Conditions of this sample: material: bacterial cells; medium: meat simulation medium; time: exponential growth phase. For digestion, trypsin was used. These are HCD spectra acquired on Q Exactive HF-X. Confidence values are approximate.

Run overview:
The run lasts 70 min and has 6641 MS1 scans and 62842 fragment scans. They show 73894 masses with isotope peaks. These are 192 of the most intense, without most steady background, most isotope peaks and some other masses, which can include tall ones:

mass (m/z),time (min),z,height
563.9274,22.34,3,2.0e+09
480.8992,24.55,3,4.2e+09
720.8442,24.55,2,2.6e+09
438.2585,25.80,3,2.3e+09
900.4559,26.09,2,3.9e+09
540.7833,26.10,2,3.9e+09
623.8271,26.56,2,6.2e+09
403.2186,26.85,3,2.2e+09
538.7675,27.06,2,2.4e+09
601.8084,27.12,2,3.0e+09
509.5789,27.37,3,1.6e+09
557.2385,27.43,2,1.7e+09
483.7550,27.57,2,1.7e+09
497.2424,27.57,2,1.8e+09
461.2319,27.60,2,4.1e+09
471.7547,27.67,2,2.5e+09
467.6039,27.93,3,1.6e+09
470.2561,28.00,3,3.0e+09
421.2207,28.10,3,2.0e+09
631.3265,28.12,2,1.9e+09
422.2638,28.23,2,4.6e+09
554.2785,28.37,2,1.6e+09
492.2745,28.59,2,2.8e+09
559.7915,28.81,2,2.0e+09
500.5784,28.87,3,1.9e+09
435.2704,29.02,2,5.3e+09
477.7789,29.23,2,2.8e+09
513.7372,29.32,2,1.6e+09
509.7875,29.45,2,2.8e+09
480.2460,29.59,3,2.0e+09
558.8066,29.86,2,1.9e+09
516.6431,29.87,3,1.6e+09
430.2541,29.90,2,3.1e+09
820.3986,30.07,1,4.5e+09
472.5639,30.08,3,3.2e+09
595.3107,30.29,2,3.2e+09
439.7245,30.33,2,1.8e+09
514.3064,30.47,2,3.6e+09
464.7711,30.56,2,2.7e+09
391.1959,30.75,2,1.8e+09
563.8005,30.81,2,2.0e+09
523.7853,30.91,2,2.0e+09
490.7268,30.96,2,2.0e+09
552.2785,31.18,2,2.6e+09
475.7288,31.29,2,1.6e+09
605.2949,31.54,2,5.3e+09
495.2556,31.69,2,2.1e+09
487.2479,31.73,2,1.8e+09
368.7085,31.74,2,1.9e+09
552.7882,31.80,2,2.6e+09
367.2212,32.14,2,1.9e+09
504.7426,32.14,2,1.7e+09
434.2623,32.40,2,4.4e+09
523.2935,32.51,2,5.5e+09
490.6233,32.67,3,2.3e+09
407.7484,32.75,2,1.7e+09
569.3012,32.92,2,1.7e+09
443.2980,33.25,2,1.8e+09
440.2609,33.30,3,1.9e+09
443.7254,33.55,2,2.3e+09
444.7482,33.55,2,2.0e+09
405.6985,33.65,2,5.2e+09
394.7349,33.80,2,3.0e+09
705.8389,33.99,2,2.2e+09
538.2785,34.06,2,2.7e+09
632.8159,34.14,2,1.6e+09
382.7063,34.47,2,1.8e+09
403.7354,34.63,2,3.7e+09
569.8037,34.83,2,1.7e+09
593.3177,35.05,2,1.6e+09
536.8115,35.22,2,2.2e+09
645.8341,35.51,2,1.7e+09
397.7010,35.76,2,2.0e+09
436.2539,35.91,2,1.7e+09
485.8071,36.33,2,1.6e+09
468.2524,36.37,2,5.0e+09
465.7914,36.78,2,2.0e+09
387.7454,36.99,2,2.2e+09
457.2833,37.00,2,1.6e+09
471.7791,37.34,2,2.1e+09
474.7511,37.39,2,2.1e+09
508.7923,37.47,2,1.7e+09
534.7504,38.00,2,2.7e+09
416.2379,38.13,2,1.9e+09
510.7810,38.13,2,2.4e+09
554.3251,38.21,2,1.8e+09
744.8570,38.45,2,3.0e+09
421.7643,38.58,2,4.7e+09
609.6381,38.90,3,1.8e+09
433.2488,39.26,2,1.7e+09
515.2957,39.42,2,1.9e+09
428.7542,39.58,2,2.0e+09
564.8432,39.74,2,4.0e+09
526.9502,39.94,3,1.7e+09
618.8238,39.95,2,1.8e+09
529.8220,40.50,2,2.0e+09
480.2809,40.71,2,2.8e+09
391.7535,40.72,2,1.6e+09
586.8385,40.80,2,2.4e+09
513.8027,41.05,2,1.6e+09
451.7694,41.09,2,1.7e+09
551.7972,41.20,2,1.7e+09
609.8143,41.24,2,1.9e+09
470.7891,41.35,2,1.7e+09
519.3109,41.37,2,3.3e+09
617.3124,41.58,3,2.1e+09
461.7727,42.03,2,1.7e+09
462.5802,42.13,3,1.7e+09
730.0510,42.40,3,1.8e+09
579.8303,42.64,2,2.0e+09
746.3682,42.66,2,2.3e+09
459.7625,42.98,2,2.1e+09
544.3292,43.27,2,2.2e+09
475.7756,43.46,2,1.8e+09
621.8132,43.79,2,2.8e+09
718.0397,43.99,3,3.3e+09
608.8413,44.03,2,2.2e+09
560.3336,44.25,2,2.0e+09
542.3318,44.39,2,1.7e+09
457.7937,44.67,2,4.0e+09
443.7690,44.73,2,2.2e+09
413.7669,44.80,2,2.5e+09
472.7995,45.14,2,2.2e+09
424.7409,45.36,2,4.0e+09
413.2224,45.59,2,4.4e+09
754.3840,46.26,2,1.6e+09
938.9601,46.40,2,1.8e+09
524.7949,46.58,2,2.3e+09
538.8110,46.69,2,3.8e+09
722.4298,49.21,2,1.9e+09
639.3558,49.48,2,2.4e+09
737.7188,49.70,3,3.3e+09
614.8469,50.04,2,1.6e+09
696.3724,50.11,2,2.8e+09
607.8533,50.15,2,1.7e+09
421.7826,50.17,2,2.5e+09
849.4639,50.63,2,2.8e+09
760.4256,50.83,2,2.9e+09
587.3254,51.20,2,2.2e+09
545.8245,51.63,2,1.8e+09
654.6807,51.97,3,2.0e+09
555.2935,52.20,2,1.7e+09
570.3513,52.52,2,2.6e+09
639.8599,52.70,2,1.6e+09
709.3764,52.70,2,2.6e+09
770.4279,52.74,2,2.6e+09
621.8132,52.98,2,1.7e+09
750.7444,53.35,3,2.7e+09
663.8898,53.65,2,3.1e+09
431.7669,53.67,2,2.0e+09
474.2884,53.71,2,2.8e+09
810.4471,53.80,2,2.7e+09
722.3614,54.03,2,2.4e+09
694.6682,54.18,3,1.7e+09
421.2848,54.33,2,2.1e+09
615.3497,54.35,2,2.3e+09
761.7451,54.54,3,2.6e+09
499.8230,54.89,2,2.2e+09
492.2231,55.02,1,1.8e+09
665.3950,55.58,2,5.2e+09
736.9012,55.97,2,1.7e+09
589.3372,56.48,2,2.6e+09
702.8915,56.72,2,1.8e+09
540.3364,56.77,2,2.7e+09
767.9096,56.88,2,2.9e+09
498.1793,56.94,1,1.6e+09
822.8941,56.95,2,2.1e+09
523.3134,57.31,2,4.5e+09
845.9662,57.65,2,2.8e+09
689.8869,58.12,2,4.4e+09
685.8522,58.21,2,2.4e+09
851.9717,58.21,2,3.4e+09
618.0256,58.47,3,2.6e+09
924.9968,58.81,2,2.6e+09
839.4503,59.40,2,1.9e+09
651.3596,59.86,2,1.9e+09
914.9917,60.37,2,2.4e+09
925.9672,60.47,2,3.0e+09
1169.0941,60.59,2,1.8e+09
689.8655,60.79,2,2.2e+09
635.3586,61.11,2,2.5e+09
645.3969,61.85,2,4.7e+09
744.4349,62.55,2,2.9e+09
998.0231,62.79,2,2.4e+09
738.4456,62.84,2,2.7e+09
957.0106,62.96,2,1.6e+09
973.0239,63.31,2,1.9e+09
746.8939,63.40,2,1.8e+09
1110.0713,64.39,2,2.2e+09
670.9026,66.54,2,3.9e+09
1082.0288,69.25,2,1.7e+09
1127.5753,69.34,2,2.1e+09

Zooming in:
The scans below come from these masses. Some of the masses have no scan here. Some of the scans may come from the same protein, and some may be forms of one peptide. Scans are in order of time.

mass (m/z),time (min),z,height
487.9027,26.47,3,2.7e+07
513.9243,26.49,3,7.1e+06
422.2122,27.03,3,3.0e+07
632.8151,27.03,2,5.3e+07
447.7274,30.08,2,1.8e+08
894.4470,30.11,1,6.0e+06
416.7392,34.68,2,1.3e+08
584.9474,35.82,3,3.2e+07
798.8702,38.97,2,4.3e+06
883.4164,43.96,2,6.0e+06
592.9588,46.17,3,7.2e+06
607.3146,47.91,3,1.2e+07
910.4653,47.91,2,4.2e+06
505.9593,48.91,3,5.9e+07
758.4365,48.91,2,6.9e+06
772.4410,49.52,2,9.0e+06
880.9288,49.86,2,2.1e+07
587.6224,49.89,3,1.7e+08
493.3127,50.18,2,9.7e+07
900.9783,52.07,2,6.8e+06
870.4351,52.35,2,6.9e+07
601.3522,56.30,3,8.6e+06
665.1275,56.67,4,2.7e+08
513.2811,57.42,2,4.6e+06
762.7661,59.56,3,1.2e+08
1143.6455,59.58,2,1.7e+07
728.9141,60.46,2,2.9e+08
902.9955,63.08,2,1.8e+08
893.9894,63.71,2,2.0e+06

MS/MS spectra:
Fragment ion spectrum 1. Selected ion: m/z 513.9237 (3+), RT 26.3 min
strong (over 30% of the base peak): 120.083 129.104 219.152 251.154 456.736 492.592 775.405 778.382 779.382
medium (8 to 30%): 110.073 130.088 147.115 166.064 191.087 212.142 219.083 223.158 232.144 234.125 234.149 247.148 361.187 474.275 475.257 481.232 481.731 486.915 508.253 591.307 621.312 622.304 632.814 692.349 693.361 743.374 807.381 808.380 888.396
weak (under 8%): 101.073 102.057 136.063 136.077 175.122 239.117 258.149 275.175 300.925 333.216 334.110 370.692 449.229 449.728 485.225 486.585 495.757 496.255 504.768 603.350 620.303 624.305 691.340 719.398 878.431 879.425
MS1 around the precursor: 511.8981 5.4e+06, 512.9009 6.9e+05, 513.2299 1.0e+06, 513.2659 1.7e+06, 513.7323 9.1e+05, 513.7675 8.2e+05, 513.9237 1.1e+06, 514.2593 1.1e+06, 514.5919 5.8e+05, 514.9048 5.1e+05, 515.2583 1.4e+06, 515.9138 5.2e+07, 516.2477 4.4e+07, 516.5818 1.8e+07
Fragment ions:
| m/z | ion |
|---|---|
| 147.115 | y1 +K |
| 234.149 | y2 +S |
| 333.216 | y3 +V |
| 591.307 | y5 +EE |
| 719.398 | y6 +K |
| 475.257 | y8 2+ +TE |
| 632.814 | y10 2+ +WE |
| 129.104 | y1-H2O |
| 130.088 | y1-NH3 |
| 624.305 | y10-NH3 2+ |
| 212.142 | b2-CH4SO |
| 492.592 | parent-CH4SO 3+ |
| 508.253 | parent-NH3 3+ |
| 102.057 | imm. E |
Best candidate: M(ox)KWETEKEEVSK [0.90]
Source protein: Chaperone protein ClpB (clpB, A0AAW9JUB3)
Probably co-isolated: M(ox)ADAM(ox)IEGR (2+), giving y1 175.122, b2 219.083, y2 232.144, b3 334.110, y3 361.187, y4 474.275, y5 621.312, y6 692.349, y7 807.381

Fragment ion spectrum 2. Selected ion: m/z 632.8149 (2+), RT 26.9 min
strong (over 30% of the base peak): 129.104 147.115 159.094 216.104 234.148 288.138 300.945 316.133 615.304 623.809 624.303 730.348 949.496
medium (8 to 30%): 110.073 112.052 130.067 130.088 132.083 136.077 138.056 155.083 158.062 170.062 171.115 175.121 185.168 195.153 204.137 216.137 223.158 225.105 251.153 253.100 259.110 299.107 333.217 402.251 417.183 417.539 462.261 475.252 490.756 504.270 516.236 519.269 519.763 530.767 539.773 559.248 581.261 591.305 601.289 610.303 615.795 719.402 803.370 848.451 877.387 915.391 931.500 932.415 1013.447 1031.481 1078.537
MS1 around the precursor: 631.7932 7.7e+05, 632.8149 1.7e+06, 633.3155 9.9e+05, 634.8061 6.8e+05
Relative to scan 1, this peptide measures about 275.13 Da lighter. Shared peaks include scan 1's y1, y2, y3, y5, y6 and y8 2+.
Fragment ions:
| m/z | ion |
|---|---|
| 147.115 | y1 +K |
| 234.148 | y2 +S |
| 333.217 | y3 +V |
| 462.261 | y4 +E |
| 591.305 | y5 +E |
| 719.402 | y6 +K |
| 848.451 | y7 +E |
| 949.496 | y8 +T |
| 475.252 | y8 2+ |
| 1078.537 | y9 +E |
| 539.773 | y9 2+ |
| 316.133 | b2 +WE |
| 417.183 | b3 +T |
| 803.370 | b6 +EKE |
| 932.415 | b7 +E |
| 1031.481 | b8 +V |
| 129.104 | y1-H2O |
| 130.088 | y1-NH3 |
| 216.137 | y2-H2O |
| 530.767 | y9-H2O 2+ |
| 915.391 | b7-NH3 |
| 288.138 | a2 |
| 623.809 | parent-H2O 2+ |
| 624.303 | parent-NH3 2+ |
| 516.236 | internal EKEE |
| 159.094 | imm. W |
Best candidate: WETEKEEVSK [0.99]
Source protein: Chaperone protein ClpB (clpB, A0AAW9JUB3)

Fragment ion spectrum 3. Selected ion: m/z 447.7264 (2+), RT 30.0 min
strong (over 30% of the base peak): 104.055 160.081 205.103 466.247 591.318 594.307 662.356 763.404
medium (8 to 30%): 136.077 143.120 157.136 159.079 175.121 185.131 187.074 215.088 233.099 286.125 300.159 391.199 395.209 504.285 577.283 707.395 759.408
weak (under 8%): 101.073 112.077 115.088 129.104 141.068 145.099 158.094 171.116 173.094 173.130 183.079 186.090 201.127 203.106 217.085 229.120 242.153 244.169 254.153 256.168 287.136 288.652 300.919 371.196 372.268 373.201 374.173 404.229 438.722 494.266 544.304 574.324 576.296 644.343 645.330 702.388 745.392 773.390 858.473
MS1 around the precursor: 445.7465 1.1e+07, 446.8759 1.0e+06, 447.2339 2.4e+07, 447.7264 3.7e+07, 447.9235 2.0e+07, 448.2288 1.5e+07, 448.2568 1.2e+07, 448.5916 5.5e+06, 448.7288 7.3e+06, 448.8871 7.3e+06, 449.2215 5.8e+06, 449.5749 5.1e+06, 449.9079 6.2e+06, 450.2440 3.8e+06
Fragment ions:
| m/z | ion |
|---|---|
| 175.121 | y1 +R |
| 391.199 | y3 +SE |
| 504.285 | y4 +L |
| 591.318 | y5 +S |
| 662.356 | y6 +A |
| 763.404 | y7 +T |
| 233.099 | b2 +MT |
| 158.094 | y1-NH3 |
| 287.136 | y2-NH3 |
| 374.173 | y3-NH3 |
| 644.343 | y6-H2O |
| 645.330 | y6-NH3 |
| 745.392 | y7-H2O |
| 373.201 | y7-H2O 2+ |
| 215.088 | b2-H2O |
| 286.125 | b3-H2O |
| 205.103 | a2 |
| 438.722 | parent-H2O 2+ |
| 141.068 | internal AS-H2O |
| 145.099 | internal TA-CO |
| 159.079 | internal AS |
| 173.094 | internal TA |
| 173.130 | internal SL-CO |
| 201.127 | internal SL |
| 217.085 | internal SE |
| 104.055 | imm. M |
Best candidate: MTASLSER [0.99]
Source protein: Chaperone protein ClpB (clpB, A0AAW9JUB3)

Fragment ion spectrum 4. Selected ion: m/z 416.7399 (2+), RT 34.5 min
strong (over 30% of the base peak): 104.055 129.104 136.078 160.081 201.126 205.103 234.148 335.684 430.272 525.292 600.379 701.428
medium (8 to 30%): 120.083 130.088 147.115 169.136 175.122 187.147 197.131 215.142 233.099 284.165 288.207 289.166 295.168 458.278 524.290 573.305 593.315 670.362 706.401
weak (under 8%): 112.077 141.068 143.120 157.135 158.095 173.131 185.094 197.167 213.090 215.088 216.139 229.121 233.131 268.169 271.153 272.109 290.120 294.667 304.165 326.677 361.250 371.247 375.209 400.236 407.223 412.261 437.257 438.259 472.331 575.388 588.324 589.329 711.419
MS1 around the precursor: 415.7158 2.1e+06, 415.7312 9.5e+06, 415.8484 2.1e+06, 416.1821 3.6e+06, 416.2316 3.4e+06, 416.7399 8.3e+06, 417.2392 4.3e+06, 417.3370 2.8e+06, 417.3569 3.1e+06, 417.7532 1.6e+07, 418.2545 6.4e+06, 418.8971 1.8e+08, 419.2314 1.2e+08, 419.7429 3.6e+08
Fragment ions:
| m/z | ion |
|---|---|
| 147.115 | y1 +K |
| 234.148 | y2 +S |
| 430.272 | y4 +PV |
| 600.379 | y6 +GI |
| 701.428 | y7 +T |
| 233.099 | b2 +MT |
| 290.120 | b3 +G |
| 129.104 | y1-H2O |
| 130.088 | y1-NH3 |
| 216.139 | y2-H2O |
| 412.261 | y4-H2O |
| 215.088 | b2-H2O |
| 272.109 | b3-H2O |
| 205.103 | a2 |
| 268.169 | internal GIP |
| 284.165 | internal PVS |
| 104.055 | imm. M |
Best candidate: MTGIPVSK [0.99]
Source protein: Chaperone protein ClpB (clpB, A0AAW9JUB3)

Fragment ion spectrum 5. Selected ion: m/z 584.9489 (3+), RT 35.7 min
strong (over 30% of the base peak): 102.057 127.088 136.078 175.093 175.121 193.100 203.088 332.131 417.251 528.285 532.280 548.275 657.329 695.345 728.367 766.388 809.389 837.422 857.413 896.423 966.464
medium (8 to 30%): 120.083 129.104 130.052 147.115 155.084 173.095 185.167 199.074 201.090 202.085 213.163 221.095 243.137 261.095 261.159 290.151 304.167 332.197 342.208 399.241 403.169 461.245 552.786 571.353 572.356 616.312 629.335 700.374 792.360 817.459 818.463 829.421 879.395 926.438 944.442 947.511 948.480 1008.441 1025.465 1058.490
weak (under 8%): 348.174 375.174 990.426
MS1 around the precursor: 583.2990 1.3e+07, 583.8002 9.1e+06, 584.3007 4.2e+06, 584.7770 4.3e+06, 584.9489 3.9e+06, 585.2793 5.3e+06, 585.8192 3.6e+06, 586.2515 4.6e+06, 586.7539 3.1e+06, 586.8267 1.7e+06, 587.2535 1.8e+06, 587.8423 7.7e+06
Fragment ions:
| m/z | ion |
|---|---|
| 175.121 | y1 +R |
| 304.167 | y2 +E |
| 417.251 | y3 +L |
| 532.280 | y4 +D |
| 695.345 | y5 +Y |
| 348.174 | y5 2+ |
| 809.389 | y6 +N |
| 896.423 | y7 +S |
| 1025.465 | y8 +E |
| 399.241 | b3 +REL |
| 528.285 | b4 +E |
| 657.329 | b5 +E |
| 728.367 | b6 +A |
| 857.413 | b7 +E |
| 944.442 | b8 +S |
| 1058.490 | b9 +N |
| 792.360 | y6-NH3 |
| 879.395 | y7-NH3 |
| 1008.441 | y8-NH3 |
| 926.438 | b8-H2O |
| 629.335 | a5 |
| 700.374 | a6 |
| 829.421 | a7 |
| 173.095 | internal EA-CO |
| 201.090 | internal EA |
| 202.085 | internal SN |
| 243.137 | internal EL |
| 102.057 | imm. E |
| 136.078 | imm. Y |
Best candidate: RELEEAESNYDLER [0.99]
Source protein: Chaperone protein ClpB (clpB, A0AAW9JUB3)
Probably co-isolated: AMEAAFSEANK (2+), giving y1 147.115, b2 203.088, y2 261.159, b3 332.131, y3 332.197, b4 403.169, y4 461.245, y5 548.275, y7 766.388, y8 837.422, y9 966.464

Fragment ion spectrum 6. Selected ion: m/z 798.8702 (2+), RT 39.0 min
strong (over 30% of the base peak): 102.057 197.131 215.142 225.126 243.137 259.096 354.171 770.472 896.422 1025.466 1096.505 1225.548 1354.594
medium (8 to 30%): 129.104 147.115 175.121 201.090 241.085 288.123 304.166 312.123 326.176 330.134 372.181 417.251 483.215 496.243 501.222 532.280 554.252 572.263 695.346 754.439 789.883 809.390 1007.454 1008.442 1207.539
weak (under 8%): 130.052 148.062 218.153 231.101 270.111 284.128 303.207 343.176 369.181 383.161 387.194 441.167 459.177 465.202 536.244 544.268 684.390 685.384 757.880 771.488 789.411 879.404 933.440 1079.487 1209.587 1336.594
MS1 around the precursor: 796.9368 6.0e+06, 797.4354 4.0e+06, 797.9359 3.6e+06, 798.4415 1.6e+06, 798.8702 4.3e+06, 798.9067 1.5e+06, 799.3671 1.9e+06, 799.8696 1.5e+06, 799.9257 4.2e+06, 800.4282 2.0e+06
Compared with scan 5, the neutral mass is about 156.10 Da lighter. Recurring here: that scan's y1, y2, y3, y4, y5, y6, y7 and y8. Shifted by that mass: scan 5's b3 to 243.137 (b2 here), b4 to 372.181 (b3 here), b5 to 501.222 (b4 here), b6 to 572.263 (b5 here).
Fragment ions:
| m/z | ion |
|---|---|
| 175.121 | y1 +R |
| 304.166 | y2 +E |
| 417.251 | y3 +L |
| 532.280 | y4 +D |
| 695.346 | y5 +Y |
| 809.390 | y6 +N |
| 896.422 | y7 +S |
| 1025.466 | y8 +E |
| 1096.505 | y9 +A |
| 1225.548 | y10 +E |
| 1354.594 | y11 +E |
| 243.137 | b2 +EL |
| 372.181 | b3 +E |
| 501.222 | b4 +E |
| 572.263 | b5 +A |
| 879.404 | y7-NH3 |
| 1007.454 | y8-H2O |
| 1008.442 | y8-NH3 |
| 1079.487 | y9-NH3 |
| 1207.539 | y10-H2O |
| 1336.594 | y11-H2O |
| 225.126 | b2-H2O |
| 354.171 | b3-H2O |
| 483.215 | b4-H2O |
| 554.252 | b5-H2O |
| 102.057 | a1 |
| 215.142 | a2 |
| 544.268 | a5 |
| 201.090 | internal EA |
| 231.101 | internal EE-CO |
| 241.085 | internal EE-H2O |
| 259.096 | internal EE |
| 270.111 | internal AES-H2O |
| 288.123 | internal AES |
| 312.123 | internal EEA-H2O |
| 330.134 | internal EEA |
| 459.177 | internal EEAE |
Best candidate: ELEEAESNYDLER [0.90]
Source protein: Chaperone protein ClpB (clpB, A0AAW9JUB3)

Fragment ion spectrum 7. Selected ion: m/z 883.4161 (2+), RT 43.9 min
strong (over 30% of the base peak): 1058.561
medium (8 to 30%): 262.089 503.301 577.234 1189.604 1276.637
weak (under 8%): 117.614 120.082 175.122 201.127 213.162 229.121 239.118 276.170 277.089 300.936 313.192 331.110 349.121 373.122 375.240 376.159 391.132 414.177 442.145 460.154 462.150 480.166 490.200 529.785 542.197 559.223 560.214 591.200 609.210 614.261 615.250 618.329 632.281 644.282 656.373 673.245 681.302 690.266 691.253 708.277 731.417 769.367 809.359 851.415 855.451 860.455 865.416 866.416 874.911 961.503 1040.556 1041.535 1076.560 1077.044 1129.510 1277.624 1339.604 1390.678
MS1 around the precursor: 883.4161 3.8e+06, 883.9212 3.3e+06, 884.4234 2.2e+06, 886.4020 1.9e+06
Fragment ions:
| m/z | ion |
|---|---|
| 175.122 | y1 +R |
| 276.170 | y2 +T |
| 375.240 | y3 +V |
| 503.301 | y4 +Q |
| 618.329 | y5 +D |
| 731.417 | y6 +L |
| 860.455 | y7 +E |
| 961.503 | y8 +T |
| 1058.561 | y9 +P |
| 529.785 | y9 2+ |
| 1189.604 | y10 +M |
| 1276.637 | y11 +S |
| 1390.678 | y12 +N |
| 769.367 | y13 2+ +M(ox) |
| 229.121 | b2 +VE |
| 376.159 | b3 +M(ox) |
| 490.200 | b4 +N |
| 577.234 | b5 +S |
| 708.277 | b6 +M |
| 1040.556 | y9-H2O |
| 1041.535 | y9-NH3 |
| 559.223 | b5-H2O |
| 560.214 | b5-NH3 |
| 644.282 | b6-CH4SO |
| 690.266 | b6-H2O |
| 691.253 | b6-NH3 |
| 201.127 | a2 |
| 851.415 | parent-CH4SO 2+ |
| 874.911 | parent-NH3 2+ |
| 262.089 | internal M(ox)N |
| 277.089 | internal EM(ox) |
| 331.110 | internal M(ox)NS-H2O |
| 349.121 | internal M(ox)NS |
| 373.122 | internal EM(ox)N-H2O |
| 391.132 | internal EM(ox)N |
| 480.166 | internal M(ox)NSM |
Best candidate: VEM(ox)NSMPTELDQVTR [0.90]
Source protein: Chaperone protein ClpB (clpB, A0AAW9JUB3)

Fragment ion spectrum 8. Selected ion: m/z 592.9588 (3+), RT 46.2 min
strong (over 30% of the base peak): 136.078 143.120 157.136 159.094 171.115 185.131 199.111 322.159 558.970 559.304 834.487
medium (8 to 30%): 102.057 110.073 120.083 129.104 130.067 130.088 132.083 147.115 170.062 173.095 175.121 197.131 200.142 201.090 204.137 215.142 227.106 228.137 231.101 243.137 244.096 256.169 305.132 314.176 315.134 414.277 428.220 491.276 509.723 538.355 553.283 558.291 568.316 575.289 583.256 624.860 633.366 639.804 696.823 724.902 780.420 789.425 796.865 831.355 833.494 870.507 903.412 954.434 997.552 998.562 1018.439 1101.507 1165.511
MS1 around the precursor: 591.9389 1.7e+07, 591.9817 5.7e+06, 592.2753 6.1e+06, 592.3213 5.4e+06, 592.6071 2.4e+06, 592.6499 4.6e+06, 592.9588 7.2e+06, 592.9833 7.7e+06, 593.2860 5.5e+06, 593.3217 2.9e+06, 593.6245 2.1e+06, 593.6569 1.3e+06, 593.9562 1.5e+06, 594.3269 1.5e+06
Fragment ions:
| m/z | ion |
|---|---|
| 175.121 | y1 +R |
| 558.291 | y4 +HM(ox)V |
| 903.412 | y7 +SEE |
| 1018.439 | y8 +D |
| 509.723 | y8 2+ |
| 1165.511 | y9 +F |
| 583.256 | y9 2+ |
| 639.804 | y10 2+ +L |
| 696.823 | y11 2+ +N |
| 796.865 | y13 2+ +AE |
| 185.131 | b2 +AL |
| 256.169 | b3 +A |
| 1101.507 | y9-CH4SO |
| 157.136 | a2 |
| 314.176 | internal LAE |
| 315.134 | internal AEN |
| 428.220 | internal LAEN |
| 102.057 | imm. E |
| 110.073 | imm. H |
| 120.083 | imm. F |
Best candidate: ALAENLFDSEEHM(ox)VR [0.90]
Source protein: Chaperone protein ClpB (clpB, A0AAW9JUB3)

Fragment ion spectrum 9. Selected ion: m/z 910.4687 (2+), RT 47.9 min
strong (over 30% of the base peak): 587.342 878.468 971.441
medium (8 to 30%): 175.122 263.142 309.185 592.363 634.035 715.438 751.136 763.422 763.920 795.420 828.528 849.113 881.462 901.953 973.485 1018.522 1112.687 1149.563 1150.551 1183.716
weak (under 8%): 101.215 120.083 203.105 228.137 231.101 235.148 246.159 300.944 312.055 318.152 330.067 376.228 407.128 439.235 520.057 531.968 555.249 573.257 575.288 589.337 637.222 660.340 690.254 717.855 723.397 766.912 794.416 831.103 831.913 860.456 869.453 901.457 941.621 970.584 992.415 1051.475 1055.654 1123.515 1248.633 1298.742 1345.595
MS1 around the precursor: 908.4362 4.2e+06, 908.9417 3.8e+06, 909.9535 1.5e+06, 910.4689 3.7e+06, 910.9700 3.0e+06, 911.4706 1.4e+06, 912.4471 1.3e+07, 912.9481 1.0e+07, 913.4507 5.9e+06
Fragment ions:
| m/z | ion |
|---|---|
| 175.122 | y1 +R |
| 246.159 | y2 +A |
| 587.342 | y5 +PML |
| 715.438 | y6 +K |
| 828.528 | y7 +L |
| 1055.654 | y9 +NL |
| 1112.687 | y10 +G |
| 1183.716 | y11 +A |
| 592.363 | y11 2+ |
| 1298.742 | y12 +D |
| 723.397 | y13 2+ +M(ox) |
| 766.912 | y14 2+ +S |
| 795.420 | y15 2+ +G |
| 231.101 | b2 +TE |
| 637.222 | b6 |
| 992.415 | b10 |
| 763.422 | y15-CH4SO 2+ |
| 690.254 | b7-H2O |
| 203.105 | a2 |
| 878.468 | parent-CH4SO 2+ |
| 901.457 | parent-H2O 2+ |
| 901.953 | parent-NH3 2+ |
| 407.128 | internal GSM(ox)D |
| 763.920 | y15-CH4SO 2+ isotope |
Best candidate: TEGSM(ox)DAGNLLKPMLAR [0.99]
Source protein: Chaperone protein ClpB (clpB, A0AAW9JUB3)

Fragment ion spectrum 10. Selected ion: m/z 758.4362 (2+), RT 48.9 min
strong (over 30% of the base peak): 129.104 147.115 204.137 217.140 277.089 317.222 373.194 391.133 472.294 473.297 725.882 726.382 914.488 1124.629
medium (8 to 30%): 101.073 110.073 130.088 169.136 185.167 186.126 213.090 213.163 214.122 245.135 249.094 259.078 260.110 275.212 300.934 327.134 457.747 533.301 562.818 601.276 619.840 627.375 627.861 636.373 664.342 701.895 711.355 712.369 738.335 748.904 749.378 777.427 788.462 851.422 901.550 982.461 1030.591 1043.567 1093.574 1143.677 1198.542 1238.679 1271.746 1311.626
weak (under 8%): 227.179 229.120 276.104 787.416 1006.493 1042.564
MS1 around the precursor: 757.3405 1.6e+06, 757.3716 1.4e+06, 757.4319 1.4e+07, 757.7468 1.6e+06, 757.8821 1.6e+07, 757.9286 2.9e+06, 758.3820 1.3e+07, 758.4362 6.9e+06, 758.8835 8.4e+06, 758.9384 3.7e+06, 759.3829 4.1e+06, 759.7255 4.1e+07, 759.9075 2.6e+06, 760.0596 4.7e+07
Fragment ions:
| m/z | ion |
|---|---|
| 147.115 | y1 +K |
| 275.212 | y2 +K |
| 788.462 | y7 |
| 901.550 | y8 +I |
| 1030.591 | y9 +E |
| 1143.677 | y10 +L |
| 1271.746 | y11 +Q |
| 636.373 | y11 2+ |
| 701.895 | y12 2+ +M |
| 245.135 | b2 +LM |
| 373.194 | b3 +Q |
| 129.104 | y1-H2O |
| 130.088 | y1-NH3 |
| 627.861 | y11-NH3 2+ |
| 217.140 | a2 |
| 101.073 | imm. Q |
Best candidate: LMQLEIEEAALKK [0.99]
Source protein: Chaperone protein ClpB (clpB, A0AAW9JUB3)

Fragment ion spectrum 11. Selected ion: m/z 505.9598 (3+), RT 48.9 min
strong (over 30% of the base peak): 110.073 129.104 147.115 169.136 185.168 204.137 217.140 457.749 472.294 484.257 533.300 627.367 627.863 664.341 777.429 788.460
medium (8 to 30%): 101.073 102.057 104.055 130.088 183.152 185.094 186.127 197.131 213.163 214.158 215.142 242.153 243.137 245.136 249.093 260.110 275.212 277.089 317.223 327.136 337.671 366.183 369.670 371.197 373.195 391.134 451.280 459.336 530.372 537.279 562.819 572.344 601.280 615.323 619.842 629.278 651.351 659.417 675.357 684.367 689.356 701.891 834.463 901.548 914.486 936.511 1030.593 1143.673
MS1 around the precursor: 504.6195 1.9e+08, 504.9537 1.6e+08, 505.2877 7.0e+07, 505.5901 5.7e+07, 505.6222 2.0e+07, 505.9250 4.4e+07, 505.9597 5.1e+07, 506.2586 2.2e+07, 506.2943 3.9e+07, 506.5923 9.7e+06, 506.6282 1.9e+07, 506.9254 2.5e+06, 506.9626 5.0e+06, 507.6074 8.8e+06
Same neutral mass as scan 10, in a different charge state and at about the same time. The peaks in common include scan 10's b3, y1, y2, y7, y8, y9, y10 and y12 2+.
Fragment ions:
| m/z | ion |
|---|---|
| 147.115 | y1 +K |
| 275.212 | y2 +K |
| 459.336 | y4 +AL |
| 530.372 | y5 +A |
| 659.417 | y6 +E |
| 788.460 | y7 +E |
| 901.548 | y8 +I |
| 451.280 | y8 2+ |
| 1030.593 | y9 +E |
| 1143.673 | y10 +L |
| 572.344 | y10 2+ |
| 701.891 | y12 2+ +MQ |
| 245.136 | b2 +LM |
| 373.195 | b3 +Q |
| 615.323 | b5 +LE |
| 129.104 | y1-H2O |
| 130.088 | y1-NH3 |
| 627.367 | y11-H2O 2+ |
| 627.863 | y11-NH3 2+ |
| 217.140 | a2 |
| 371.197 | internal QLE |
| 101.073 | imm. Q |
| 102.057 | imm. E |
| 104.055 | imm. M |
Best candidate: LMQLEIEEAALKK [0.99]
Source protein: Chaperone protein ClpB (clpB, A0AAW9JUB3)

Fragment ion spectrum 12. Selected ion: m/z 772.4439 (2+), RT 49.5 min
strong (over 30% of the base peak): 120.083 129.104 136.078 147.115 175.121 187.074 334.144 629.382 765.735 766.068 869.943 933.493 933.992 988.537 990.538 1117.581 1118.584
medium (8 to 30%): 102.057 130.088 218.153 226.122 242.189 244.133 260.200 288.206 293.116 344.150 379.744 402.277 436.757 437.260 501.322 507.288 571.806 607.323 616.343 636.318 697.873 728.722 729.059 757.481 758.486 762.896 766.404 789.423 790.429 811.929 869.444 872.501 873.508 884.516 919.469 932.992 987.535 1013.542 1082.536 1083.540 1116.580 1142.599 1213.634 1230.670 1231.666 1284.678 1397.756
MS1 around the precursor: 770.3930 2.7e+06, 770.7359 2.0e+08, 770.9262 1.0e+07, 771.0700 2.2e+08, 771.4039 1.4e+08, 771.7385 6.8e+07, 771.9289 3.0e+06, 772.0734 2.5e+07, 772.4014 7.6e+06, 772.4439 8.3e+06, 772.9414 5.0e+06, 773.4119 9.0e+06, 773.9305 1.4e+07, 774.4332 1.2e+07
Fragment ions:
| m/z | ion |
|---|---|
| 147.115 | y1 +K |
| 260.200 | y2 +L |
| 402.277 | y4 +AA |
| 884.516 | b7 |
| 1013.542 | b8 +E |
| 507.288 | b8 2+ |
| 1142.599 | b9 +E |
| 571.806 | b9 2+ |
| 1213.634 | b10 +A |
| 607.323 | b10 2+ |
| 1284.678 | b11 +A |
| 1397.756 | b12 +L |
| 129.104 | y1-H2O |
| 130.088 | y1-NH3 |
| 242.189 | y2-H2O |
| 102.057 | imm. E |
Best candidate: RLMQLEIEEAALK [0.90]
Source protein: Chaperone protein ClpB (clpB, A0AAW9JUB3)

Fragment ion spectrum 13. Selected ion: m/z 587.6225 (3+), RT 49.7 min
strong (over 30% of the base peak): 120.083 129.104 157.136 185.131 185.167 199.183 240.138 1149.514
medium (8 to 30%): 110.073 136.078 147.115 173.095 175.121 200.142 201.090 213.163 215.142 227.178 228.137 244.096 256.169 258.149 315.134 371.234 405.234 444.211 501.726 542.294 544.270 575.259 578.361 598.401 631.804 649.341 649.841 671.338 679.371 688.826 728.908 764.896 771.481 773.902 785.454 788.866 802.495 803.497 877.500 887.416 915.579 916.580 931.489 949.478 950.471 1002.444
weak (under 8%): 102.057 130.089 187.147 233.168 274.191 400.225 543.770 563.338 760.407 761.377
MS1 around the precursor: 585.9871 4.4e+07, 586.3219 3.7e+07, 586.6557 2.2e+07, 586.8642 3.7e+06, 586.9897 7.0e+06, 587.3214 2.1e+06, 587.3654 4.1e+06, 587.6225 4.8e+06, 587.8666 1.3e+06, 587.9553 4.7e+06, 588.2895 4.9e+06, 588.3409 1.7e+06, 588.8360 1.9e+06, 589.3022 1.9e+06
Relative to scan 8, this peptide measures about 16.01 Da lighter. The peaks in common include that scan's b2, b3 and y1. Moved by the same mass, divided by the ion's charge: scan 8's y4 to 542.294, y7 to 887.416, y8 to 1002.444, y8 2+ to 501.726, y9 to 1149.514.
Fragment ions:
| m/z | ion |
|---|---|
| 175.121 | y1 +R |
| 274.191 | y2 +V |
| 405.234 | y3 +M |
| 542.294 | y4 +H |
| 671.338 | y5 +E |
| 887.416 | y7 +SE |
| 444.211 | y7 2+ |
| 1002.444 | y8 +D |
| 501.726 | y8 2+ |
| 1149.514 | y9 +F |
| 575.259 | y9 2+ |
| 631.804 | y10 2+ +L |
| 688.826 | y11 2+ +N |
| 788.866 | y13 2+ +AE |
| 185.131 | b2 +AL |
| 256.169 | b3 +A |
| 157.136 | a2 |
| 315.134 | internal AEN |
| 102.057 | imm. E |
| 110.073 | imm. H |
| 120.083 | imm. F |
Best candidate: ALAENLFDSEEHMVR [0.99]
Source protein: Chaperone protein ClpB (clpB, A0AAW9JUB3)

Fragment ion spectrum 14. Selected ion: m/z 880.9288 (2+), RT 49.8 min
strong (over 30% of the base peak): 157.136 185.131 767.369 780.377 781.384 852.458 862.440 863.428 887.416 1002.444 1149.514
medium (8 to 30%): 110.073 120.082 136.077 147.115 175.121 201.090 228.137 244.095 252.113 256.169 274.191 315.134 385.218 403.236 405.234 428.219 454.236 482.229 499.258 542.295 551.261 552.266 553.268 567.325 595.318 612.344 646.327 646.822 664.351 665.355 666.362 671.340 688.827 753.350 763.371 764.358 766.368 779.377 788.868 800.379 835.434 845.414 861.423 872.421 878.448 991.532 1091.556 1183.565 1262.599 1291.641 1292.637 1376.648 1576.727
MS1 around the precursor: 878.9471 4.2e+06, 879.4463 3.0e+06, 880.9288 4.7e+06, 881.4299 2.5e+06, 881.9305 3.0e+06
The same neutral mass as scan 13, in a different charge state and at about the same time. Shared peaks include scan 13's y3, y4, y5, y7, y8, y9, y11 2+ and y13 2+.
Fragment ions:
| m/z | ion |
|---|---|
| 175.121 | y1 +R |
| 274.191 | y2 +V |
| 405.234 | y3 +M |
| 542.295 | y4 +H |
| 671.340 | y5 +E |
| 800.379 | y6 +E |
| 887.416 | y7 +S |
| 1002.444 | y8 +D |
| 1149.514 | y9 +F |
| 1262.599 | y10 +L |
| 1376.648 | y11 +N |
| 688.827 | y11 2+ |
| 753.350 | y12 2+ +E |
| 1576.727 | y13 +A |
| 788.868 | y13 2+ |
| 845.414 | y14 2+ +L |
| 185.131 | b2 +AL |
| 256.169 | b3 +A |
| 385.218 | b4 +E |
| 499.258 | b5 +N |
| 612.344 | b6 +L |
| 482.229 | b5-NH3 |
| 595.318 | b6-NH3 |
| 157.136 | a2 |
| 872.421 | parent-NH3 2+ |
| 201.090 | internal AE |
| 228.137 | internal NL |
| 244.095 | internal EN |
| 315.134 | internal AEN |
| 428.219 | internal LAEN |
| 110.073 | imm. H |
| 120.082 | imm. F |
Best candidate: ALAENLFDSEEHMVR [0.99]
Source protein: Chaperone protein ClpB (clpB, A0AAW9JUB3)

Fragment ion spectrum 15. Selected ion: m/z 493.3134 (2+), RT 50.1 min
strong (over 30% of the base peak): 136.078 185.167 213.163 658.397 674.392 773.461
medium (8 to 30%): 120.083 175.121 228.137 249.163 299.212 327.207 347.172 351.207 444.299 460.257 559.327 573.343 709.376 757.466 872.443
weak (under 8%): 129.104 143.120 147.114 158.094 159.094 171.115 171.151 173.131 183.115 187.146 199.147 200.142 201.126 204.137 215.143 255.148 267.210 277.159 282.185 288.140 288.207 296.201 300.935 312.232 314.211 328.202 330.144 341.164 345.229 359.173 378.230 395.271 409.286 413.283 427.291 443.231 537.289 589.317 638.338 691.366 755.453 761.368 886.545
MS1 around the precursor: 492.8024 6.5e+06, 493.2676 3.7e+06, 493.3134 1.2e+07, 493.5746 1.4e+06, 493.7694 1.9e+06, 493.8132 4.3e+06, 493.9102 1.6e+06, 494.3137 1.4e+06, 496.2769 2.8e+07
Fragment ions:
| m/z | ion |
|---|---|
| 175.121 | y1 +R |
| 347.172 | y3 +GD |
| 460.257 | y4 +L |
| 573.343 | y5 +L |
| 674.392 | y6 +T |
| 773.461 | y7 +V |
| 886.545 | y8 +I |
| 213.163 | b2 +VI |
| 312.232 | b3 +V |
| 413.283 | b4 +T |
| 158.094 | y1-NH3 |
| 330.144 | y3-NH3 |
| 443.231 | y4-NH3 |
| 755.453 | y7-H2O |
| 378.230 | y7-H2O 2+ |
| 395.271 | b4-H2O |
| 185.167 | a2 |
| 143.120 | internal LG-CO |
| 171.115 | internal LG |
| 173.131 | internal VT-CO |
| 183.115 | internal VT-H2O |
| 187.146 | internal TL-CO |
| 201.126 | internal VT |
| 215.143 | internal TL |
| 296.201 | internal IVT-H2O |
| 314.211 | internal IVT |
Best candidate: VIVTLLGDR [0.99]
Source protein: Chaperone protein ClpB (clpB, A0AAW9JUB3)
Probably co-isolated: GGLVVDVGIR (2+), giving b3 228.137, y2 288.207, b4 327.207, y3 345.229, y4 444.299, y5 559.327, y6 658.397, y7 757.466

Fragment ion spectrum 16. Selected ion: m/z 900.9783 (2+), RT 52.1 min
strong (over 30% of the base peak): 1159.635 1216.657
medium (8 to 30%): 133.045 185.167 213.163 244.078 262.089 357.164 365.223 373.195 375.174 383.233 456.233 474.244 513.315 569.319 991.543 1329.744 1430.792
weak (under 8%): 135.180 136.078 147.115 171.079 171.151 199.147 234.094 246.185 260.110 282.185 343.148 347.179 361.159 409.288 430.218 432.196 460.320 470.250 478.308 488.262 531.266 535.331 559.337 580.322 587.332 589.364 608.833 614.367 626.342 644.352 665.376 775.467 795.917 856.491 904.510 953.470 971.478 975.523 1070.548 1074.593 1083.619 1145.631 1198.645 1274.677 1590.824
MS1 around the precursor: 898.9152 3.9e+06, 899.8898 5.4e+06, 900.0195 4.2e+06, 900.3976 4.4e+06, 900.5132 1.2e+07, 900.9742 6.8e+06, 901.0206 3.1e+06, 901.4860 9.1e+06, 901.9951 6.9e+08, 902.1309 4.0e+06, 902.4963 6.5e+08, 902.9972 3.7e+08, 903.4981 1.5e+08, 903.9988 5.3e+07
Fragment ions:
| m/z | ion |
|---|---|
| 975.523 | y9 |
| 488.262 | y9 2+ |
| 1074.593 | y10 +V |
| 1145.631 | y11 +A |
| 1274.677 | y12 +E |
| 213.163 | b2 +VI |
| 185.167 | a2 |
Best candidate: VIGQEEAVDSVTDAVIR [0.90]
Source protein: Chaperone protein ClpB (clpB, A0AAW9JUB3)

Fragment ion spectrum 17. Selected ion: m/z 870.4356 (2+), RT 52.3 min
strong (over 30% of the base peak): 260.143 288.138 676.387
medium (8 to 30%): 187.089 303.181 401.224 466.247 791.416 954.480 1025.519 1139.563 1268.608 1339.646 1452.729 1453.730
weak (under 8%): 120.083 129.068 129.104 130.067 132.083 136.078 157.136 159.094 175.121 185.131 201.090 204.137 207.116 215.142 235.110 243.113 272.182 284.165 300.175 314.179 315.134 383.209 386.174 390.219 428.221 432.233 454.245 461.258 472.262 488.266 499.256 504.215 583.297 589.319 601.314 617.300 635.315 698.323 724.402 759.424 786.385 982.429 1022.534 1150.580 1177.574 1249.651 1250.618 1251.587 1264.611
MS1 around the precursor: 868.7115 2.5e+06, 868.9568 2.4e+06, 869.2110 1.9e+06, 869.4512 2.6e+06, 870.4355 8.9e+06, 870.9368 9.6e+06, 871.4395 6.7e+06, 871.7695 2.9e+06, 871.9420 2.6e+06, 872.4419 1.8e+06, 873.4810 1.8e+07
Fragment ions:
| m/z | ion |
|---|---|
| 175.121 | y1 +R |
| 303.181 | y3 +GA |
| 466.247 | y4 +Y |
| 676.387 | y6 +PI |
| 791.416 | y7 +D |
| 954.480 | y8 +Y |
| 1025.519 | y9 +A |
| 1139.563 | y10 +N |
| 1268.608 | y11 +E |
| 1339.646 | y12 +A |
| 1452.729 | y13 +I |
| 288.138 | b2 +TW |
| 401.224 | b3 +I |
| 472.262 | b4 +A |
| 786.385 | b7 +ENA |
| 1251.587 | y11-NH3 |
| 383.209 | b3-H2O |
| 583.297 | b5-H2O |
| 698.323 | b6-NH3 |
| 260.143 | a2 |
| 129.068 | internal GA |
| 157.136 | internal IA-CO |
| 185.131 | internal IA |
| 201.090 | internal AE |
| 207.116 | internal AY-CO |
| 235.110 | internal AY |
| 272.182 | internal WI-CO |
| 300.175 | internal WI |
| 315.134 | internal AEN |
| 386.174 | internal AENA |
| 428.221 | internal IAEN |
| 136.078 | imm. Y |
| 159.094 | imm. W |
| 1453.730 | y13 isotope |
Best candidate: TWIAENAYDPIYGAR [0.99]
Source protein: Chaperone protein ClpB (clpB, A0AAW9JUB3)

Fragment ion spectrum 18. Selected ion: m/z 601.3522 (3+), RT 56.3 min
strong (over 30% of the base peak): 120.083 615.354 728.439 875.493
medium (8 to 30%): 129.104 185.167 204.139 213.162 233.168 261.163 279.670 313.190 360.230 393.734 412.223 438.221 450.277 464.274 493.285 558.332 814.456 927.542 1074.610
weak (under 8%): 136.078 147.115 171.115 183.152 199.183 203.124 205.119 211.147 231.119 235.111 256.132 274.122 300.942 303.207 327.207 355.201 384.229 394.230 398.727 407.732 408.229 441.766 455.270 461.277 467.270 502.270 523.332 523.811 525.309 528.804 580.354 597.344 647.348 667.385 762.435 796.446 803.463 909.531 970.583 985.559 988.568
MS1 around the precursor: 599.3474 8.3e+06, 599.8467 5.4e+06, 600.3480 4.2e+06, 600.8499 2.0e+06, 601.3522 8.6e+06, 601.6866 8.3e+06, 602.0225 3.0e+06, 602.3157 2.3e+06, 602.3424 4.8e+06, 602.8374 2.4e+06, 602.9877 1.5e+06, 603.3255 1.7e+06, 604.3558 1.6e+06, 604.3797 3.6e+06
Fragment ions:
| m/z | ion |
|---|---|
| 147.115 | y1 +K |
| 204.139 | y2 +G |
| 303.207 | y3 +V |
| 360.230 | y4 +G |
| 461.277 | y5 +T |
| 558.332 | y6 +P |
| 279.670 | y6 2+ |
| 615.354 | y7 +G |
| 728.439 | y8 +L |
| 313.190 | b3 +PSK |
| 523.332 | b5 +PL |
| 580.354 | b6 +G |
| 667.385 | b7 +S |
| 814.456 | b8 +F |
| 407.732 | b8 2+ |
| 927.542 | b9 +L |
| 464.274 | b9 2+ |
| 1074.610 | b10 +F |
| 129.104 | y1-H2O |
| 597.344 | y7-H2O |
| 970.583 | y10-H2O |
| 796.446 | b8-H2O |
| 398.727 | b8-H2O 2+ |
| 909.531 | b9-H2O |
| 455.270 | b9-H2O 2+ |
| 528.804 | b10-H2O 2+ |
| 171.115 | internal LG |
| 183.152 | internal PL-CO |
| 211.147 | internal PL |
| 233.168 | internal FL-CO |
| 235.111 | internal SF |
| 256.132 | internal GPT |
| 261.163 | internal FL |
| 355.201 | internal PLGS |
| 412.223 | internal PTGVG |
| 502.270 | internal PLGSF |
| 120.083 | imm. F |
Best candidate: PSKPLGSFLFLGPTGVGK [0.99]
Source protein: Chaperone protein ClpB (clpB, A0AAW9JUB3)

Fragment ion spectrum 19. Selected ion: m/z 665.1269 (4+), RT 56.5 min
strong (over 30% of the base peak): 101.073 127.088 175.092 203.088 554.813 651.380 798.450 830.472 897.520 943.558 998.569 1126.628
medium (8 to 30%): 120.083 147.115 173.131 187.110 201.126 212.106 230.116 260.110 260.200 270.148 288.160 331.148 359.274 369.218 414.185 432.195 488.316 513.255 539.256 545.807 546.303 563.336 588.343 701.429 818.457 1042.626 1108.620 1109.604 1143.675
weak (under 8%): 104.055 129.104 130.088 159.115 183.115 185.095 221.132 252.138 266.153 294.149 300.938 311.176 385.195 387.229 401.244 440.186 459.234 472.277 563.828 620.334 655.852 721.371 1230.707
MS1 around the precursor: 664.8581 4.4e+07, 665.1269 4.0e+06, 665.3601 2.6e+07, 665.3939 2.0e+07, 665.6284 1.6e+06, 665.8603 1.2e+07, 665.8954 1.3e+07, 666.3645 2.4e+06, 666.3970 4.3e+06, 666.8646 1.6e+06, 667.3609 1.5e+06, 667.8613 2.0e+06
Fragment ions: nothing assigned
Best candidate: not identified

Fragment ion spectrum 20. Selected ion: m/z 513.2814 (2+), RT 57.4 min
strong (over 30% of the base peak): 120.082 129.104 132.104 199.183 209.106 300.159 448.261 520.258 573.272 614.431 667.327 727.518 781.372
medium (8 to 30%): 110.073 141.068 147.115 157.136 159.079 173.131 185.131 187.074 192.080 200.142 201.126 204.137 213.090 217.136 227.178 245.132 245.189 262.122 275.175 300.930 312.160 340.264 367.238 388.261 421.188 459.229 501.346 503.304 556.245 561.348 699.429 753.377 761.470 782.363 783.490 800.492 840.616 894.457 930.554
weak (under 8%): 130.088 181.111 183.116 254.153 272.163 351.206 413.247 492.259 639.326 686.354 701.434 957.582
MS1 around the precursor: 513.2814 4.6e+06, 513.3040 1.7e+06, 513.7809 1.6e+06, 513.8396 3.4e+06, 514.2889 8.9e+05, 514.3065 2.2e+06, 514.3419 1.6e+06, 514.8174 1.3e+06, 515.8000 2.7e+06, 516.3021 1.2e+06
Fragment ions:
| m/z | ion |
|---|---|
| 132.104 | y1 +L |
| 245.189 | y2 +I |
| 209.106 | b2 +AH |
| 421.188 | b4 +PD |
| 520.258 | b5 +V |
| 667.327 | b6 +F |
| 781.372 | b7 +N |
| 894.457 | b8 +I |
| 227.178 | y2-H2O |
| 181.111 | a2 |
| 492.259 | a5 |
| 753.377 | a7 |
| 312.160 | internal PDV |
| 459.229 | internal PDVF |
| 573.272 | internal PDVFN |
| 110.073 | imm. H |
| 120.082 | imm. F |
Best candidate: AHPDVFNIL [0.99]
Source protein: Chaperone protein ClpB (clpB, A0AAW9JUB3)

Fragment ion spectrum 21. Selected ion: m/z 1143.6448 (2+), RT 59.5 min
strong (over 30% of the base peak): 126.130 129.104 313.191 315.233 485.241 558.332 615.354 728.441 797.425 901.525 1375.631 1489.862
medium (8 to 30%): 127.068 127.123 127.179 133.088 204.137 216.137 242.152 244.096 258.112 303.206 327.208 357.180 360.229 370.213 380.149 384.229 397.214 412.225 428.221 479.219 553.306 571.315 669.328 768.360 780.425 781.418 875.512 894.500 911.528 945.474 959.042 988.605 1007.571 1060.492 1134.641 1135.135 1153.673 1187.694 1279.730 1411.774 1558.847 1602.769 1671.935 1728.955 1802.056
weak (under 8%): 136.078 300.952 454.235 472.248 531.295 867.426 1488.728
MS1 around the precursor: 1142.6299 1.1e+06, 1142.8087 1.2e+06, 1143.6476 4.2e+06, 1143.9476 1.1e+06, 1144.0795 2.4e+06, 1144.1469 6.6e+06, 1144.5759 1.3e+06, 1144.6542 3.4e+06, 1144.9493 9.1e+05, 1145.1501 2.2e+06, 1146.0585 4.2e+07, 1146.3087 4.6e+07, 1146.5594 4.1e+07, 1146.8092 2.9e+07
Against scan 18, the neutral mass is about 484.24 Da heavier. Recurring here: scan 18's y2, y3, y4, y6, y7 and y8. Moved by the same mass: that scan's b3 to 797.425 (b8 here), b5 to 1007.571 (b10 here), b9 to 1411.774 (b14 here), b10 to 1558.847 (b15 here).
Fragment ions:
| m/z | ion |
|---|---|
| 204.137 | y2 +GK |
| 303.206 | y3 +V |
| 360.229 | y4 +G |
| 558.332 | y6 +PT |
| 615.354 | y7 +G |
| 728.441 | y8 +L |
| 875.512 | y9 +F |
| 988.605 | y10 +L |
| 1279.730 | y13 +GSF |
| 1489.862 | y15 +PL |
| 1802.056 | y18 +PSK |
| 901.525 | y18 2+ |
| 959.042 | y19 2+ +D |
| 242.152 | b3 +AGL |
| 370.213 | b4 +Q |
| 485.241 | b5 +D |
| 669.328 | b7 +PS |
| 797.425 | b8 +K |
| 1007.571 | b10 +PL |
| 1411.774 | b14 |
| 1558.847 | b15 +F |
| 1671.935 | b16 +L |
| 1728.955 | b17 +G |
| 129.104 | y1-H2O |
| 1134.641 | parent-H2O 2+ |
| 1135.135 | parent-NH3 2+ |
| 216.137 | internal SK |
| 244.096 | internal QD |
| 313.191 | internal PSK |
| 357.180 | internal LQD |
| 412.225 | internal PTGVG |
| 428.221 | internal DPSK |
| 454.235 | internal LQDP |
Best candidate: AGLQDPSKPLGSFLFLGPTGVGK [0.99]
Source protein: Chaperone protein ClpB (clpB, A0AAW9JUB3)
Probably co-isolated: GATLEVLNLPSMNGIEDENLR (2+), giving b5 472.248, y4 531.295, b6 571.315, b9 911.528, y8 945.474

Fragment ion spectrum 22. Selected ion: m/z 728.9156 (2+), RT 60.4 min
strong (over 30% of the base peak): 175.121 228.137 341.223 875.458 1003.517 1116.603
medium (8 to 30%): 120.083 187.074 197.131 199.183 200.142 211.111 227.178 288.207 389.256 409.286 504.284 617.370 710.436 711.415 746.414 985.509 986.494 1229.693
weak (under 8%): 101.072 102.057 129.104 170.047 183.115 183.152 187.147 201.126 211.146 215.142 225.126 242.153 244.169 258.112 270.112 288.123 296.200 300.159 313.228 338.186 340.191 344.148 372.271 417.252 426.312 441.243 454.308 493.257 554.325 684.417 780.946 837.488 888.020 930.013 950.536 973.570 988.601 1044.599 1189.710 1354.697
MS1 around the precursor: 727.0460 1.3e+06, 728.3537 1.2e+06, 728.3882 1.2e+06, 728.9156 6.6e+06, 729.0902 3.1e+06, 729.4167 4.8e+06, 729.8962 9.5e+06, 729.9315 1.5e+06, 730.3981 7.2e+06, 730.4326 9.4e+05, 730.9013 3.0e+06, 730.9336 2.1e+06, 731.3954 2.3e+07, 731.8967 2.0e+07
Fragment ions:
| m/z | ion |
|---|---|
| 175.121 | y1 +R |
| 288.207 | y2 +L |
| 417.252 | y3 +E |
| 504.284 | y4 +S |
| 617.370 | y5 +L |
| 746.414 | y6 +E |
| 875.458 | y7 +E |
| 1003.517 | y8 +Q |
| 1116.603 | y9 +L |
| 1229.693 | y10 +L |
| 228.137 | b2 +LN |
| 341.223 | b3 +L |
| 454.308 | b4 +L |
| 711.415 | b6 +QE |
| 985.509 | y8-H2O |
| 986.494 | y8-NH3 |
| 493.257 | y8-H2O 2+ |
| 211.111 | b2-NH3 |
| 200.142 | a2 |
| 313.228 | a3 |
| 426.312 | a4 |
| 183.115 | internal LS-H2O |
| 199.183 | internal LL-CO |
| 201.126 | internal LS |
| 227.178 | internal LL |
| 242.153 | internal LQ |
| 258.112 | internal QE |
| 101.072 | imm. Q |
| 102.057 | imm. E |
Best candidate: LNLLQEELSELR [0.99]
Source protein: Chaperone protein ClpB (clpB, A0AAW9JUB3)

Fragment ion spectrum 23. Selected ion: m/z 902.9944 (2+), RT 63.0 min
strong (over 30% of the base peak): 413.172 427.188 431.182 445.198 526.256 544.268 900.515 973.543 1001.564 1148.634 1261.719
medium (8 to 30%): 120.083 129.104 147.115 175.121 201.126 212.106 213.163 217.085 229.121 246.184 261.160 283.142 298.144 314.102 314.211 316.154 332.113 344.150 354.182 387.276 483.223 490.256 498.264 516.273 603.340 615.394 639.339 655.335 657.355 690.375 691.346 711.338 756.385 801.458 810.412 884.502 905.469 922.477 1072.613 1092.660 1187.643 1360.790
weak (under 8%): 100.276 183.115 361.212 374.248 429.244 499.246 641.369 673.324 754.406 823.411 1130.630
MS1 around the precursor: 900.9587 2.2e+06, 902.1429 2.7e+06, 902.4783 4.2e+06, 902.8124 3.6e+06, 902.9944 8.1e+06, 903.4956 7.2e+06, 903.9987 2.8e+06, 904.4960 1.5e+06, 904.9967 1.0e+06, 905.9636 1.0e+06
Fragment ions:
| m/z | ion |
|---|---|
| 147.115 | y1 +K |
| 246.184 | y2 +V |
| 361.212 | y3 +D |
| 490.256 | y4 +E |
| 603.340 | y5 +L |
| 690.375 | y6 +S |
| 900.515 | y8 +PL |
| 1001.564 | y9 +T |
| 1148.634 | y10 +F |
| 1261.719 | y11 +L |
| 1360.790 | y12 +V |
| 229.121 | b2 +ID |
| 344.150 | b3 +D |
| 445.198 | b4 +T |
| 544.268 | b5 +V |
| 657.355 | b6 +L |
| 905.469 | b8 +FT |
| 129.104 | y1-H2O |
| 1130.630 | y10-H2O |
| 427.188 | b4-H2O |
| 526.256 | b5-H2O |
| 639.339 | b6-H2O |
| 201.126 | a2 |
| 316.154 | a3 |
| 516.273 | a5 |
| 213.163 | internal VL |
| 217.085 | internal DT |
| 314.102 | internal DDT-H2O |
| 314.211 | internal TVL |
| 332.113 | internal DDT |
| 431.182 | internal DDTV |
| 655.335 | internal PLSLED |
| 120.083 | imm. F |
Best candidate: IDDTVLFTPLSLEDVK [0.99]
Source protein: Chaperone protein ClpB (clpB, A0AAW9JUB3)
Probably co-isolated: EKGFDFVVPNAAELDVATGELDIVR (3+), giving y1 175.121, y3 387.276, y5 615.394, y7 801.458, b7 823.411, b8 922.477, y9 973.543, y10 1072.613, y11 1187.643

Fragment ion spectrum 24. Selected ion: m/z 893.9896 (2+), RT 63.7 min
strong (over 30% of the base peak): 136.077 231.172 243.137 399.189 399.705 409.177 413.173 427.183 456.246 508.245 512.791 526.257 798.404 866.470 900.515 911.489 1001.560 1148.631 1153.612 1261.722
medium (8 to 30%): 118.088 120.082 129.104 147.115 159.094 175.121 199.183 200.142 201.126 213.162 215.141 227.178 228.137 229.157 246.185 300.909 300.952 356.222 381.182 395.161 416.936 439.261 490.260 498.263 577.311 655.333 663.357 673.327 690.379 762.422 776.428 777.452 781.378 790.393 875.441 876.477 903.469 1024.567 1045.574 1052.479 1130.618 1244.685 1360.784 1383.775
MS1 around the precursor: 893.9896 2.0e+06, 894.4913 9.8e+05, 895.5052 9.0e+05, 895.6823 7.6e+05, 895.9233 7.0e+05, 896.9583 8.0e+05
Fragment ions:
| m/z | ion |
|---|---|
| 147.115 | y1 +K |
| 246.185 | y2 +V |
| 490.260 | y4 +ED |
| 690.379 | y6 +SL |
| 900.515 | y8 +PL |
| 1001.560 | y9 +T |
| 1148.631 | y10 +F |
| 1261.722 | y11 +L |
| 1360.784 | y12 +V |
| 427.183 | b4 |
| 526.257 | b5 +V |
| 129.104 | y1-H2O |
| 229.157 | y2-NH3 |
| 1130.618 | y10-H2O |
| 1244.685 | y11-NH3 |
| 409.177 | b4-H2O |
| 508.245 | b5-H2O |
| 201.126 | a2 |
| 399.189 | a4 |
| 498.263 | a5 |
| 413.173 | internal DD(-h2o)TV |
| 655.333 | internal PLSLED |
| 120.082 | imm. F |
Best candidate: IDD(-h2o)TVLFTPLSLEDVK [0.30]; else ID(-h2o)DTVLFTPLSLEDVK [0.30]; else IDDT(-h2o)VLFTPLSLEDVK [0.25]
Positional isomers that this scan does not fully resolve.
Source protein: Chaperone protein ClpB (clpB, A0AAW9JUB3)

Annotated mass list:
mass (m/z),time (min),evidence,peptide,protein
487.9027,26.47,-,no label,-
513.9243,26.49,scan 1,M(ox)KWETEKEEVSK,clpB
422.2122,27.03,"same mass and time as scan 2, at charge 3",WETEKEEVSK,clpB
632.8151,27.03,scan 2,WETEKEEVSK,clpB
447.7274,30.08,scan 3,MTASLSER,clpB
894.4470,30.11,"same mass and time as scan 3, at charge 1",MTASLSER,clpB
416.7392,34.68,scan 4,MTGIPVSK,clpB
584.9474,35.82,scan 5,RELEEAESNYDLER,clpB
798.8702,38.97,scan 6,ELEEAESNYDLER,clpB
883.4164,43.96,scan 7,VEM(ox)NSMPTELDQVTR,clpB
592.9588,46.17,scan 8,ALAENLFDSEEHM(ox)VR,clpB
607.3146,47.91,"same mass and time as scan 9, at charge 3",TEGSM(ox)DAGNLLKPMLAR,clpB
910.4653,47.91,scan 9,TEGSM(ox)DAGNLLKPMLAR,clpB
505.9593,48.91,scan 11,LMQLEIEEAALKK,clpB
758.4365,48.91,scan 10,LMQLEIEEAALKK,clpB
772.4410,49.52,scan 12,RLMQLEIEEAALK,clpB
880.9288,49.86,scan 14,ALAENLFDSEEHMVR,clpB
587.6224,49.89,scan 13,ALAENLFDSEEHMVR,clpB
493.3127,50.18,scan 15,VIVTLLGDR,clpB
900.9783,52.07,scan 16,VIGQEEAVDSVTDAVIR,clpB
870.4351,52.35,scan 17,TWIAENAYDPIYGAR,clpB
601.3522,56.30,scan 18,PSKPLGSFLFLGPTGVGK,clpB
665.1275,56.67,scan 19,no label,-
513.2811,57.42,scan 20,AHPDVFNIL,clpB
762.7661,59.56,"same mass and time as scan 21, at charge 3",AGLQDPSKPLGSFLFLGPTGVGK,clpB
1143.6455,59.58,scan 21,AGLQDPSKPLGSFLFLGPTGVGK,clpB
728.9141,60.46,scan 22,LNLLQEELSELR,clpB
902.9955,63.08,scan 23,IDDTVLFTPLSLEDVK,clpB
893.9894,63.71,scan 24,IDD(-h2o)TVLFTPLSLEDVK (site uncertain),clpB

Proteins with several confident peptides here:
- Scans 1, 2, 3, 4, 5, 6, 7, 8, 9, 10, 11, 12, 13, 14, 15, 16, 17, 18, 20, 21, 22, 23 and 24: 19 peptides of Chaperone protein ClpB (clpB, A0AAW9JUB3). These scans cover residues 291-307, 405-433, 443-454, 462-473, 486-499, 549-556, 576-592, 595-617, 623-637, 688-696, 765-780, 786-793, 809-823 and 852-860 of its 872 residues.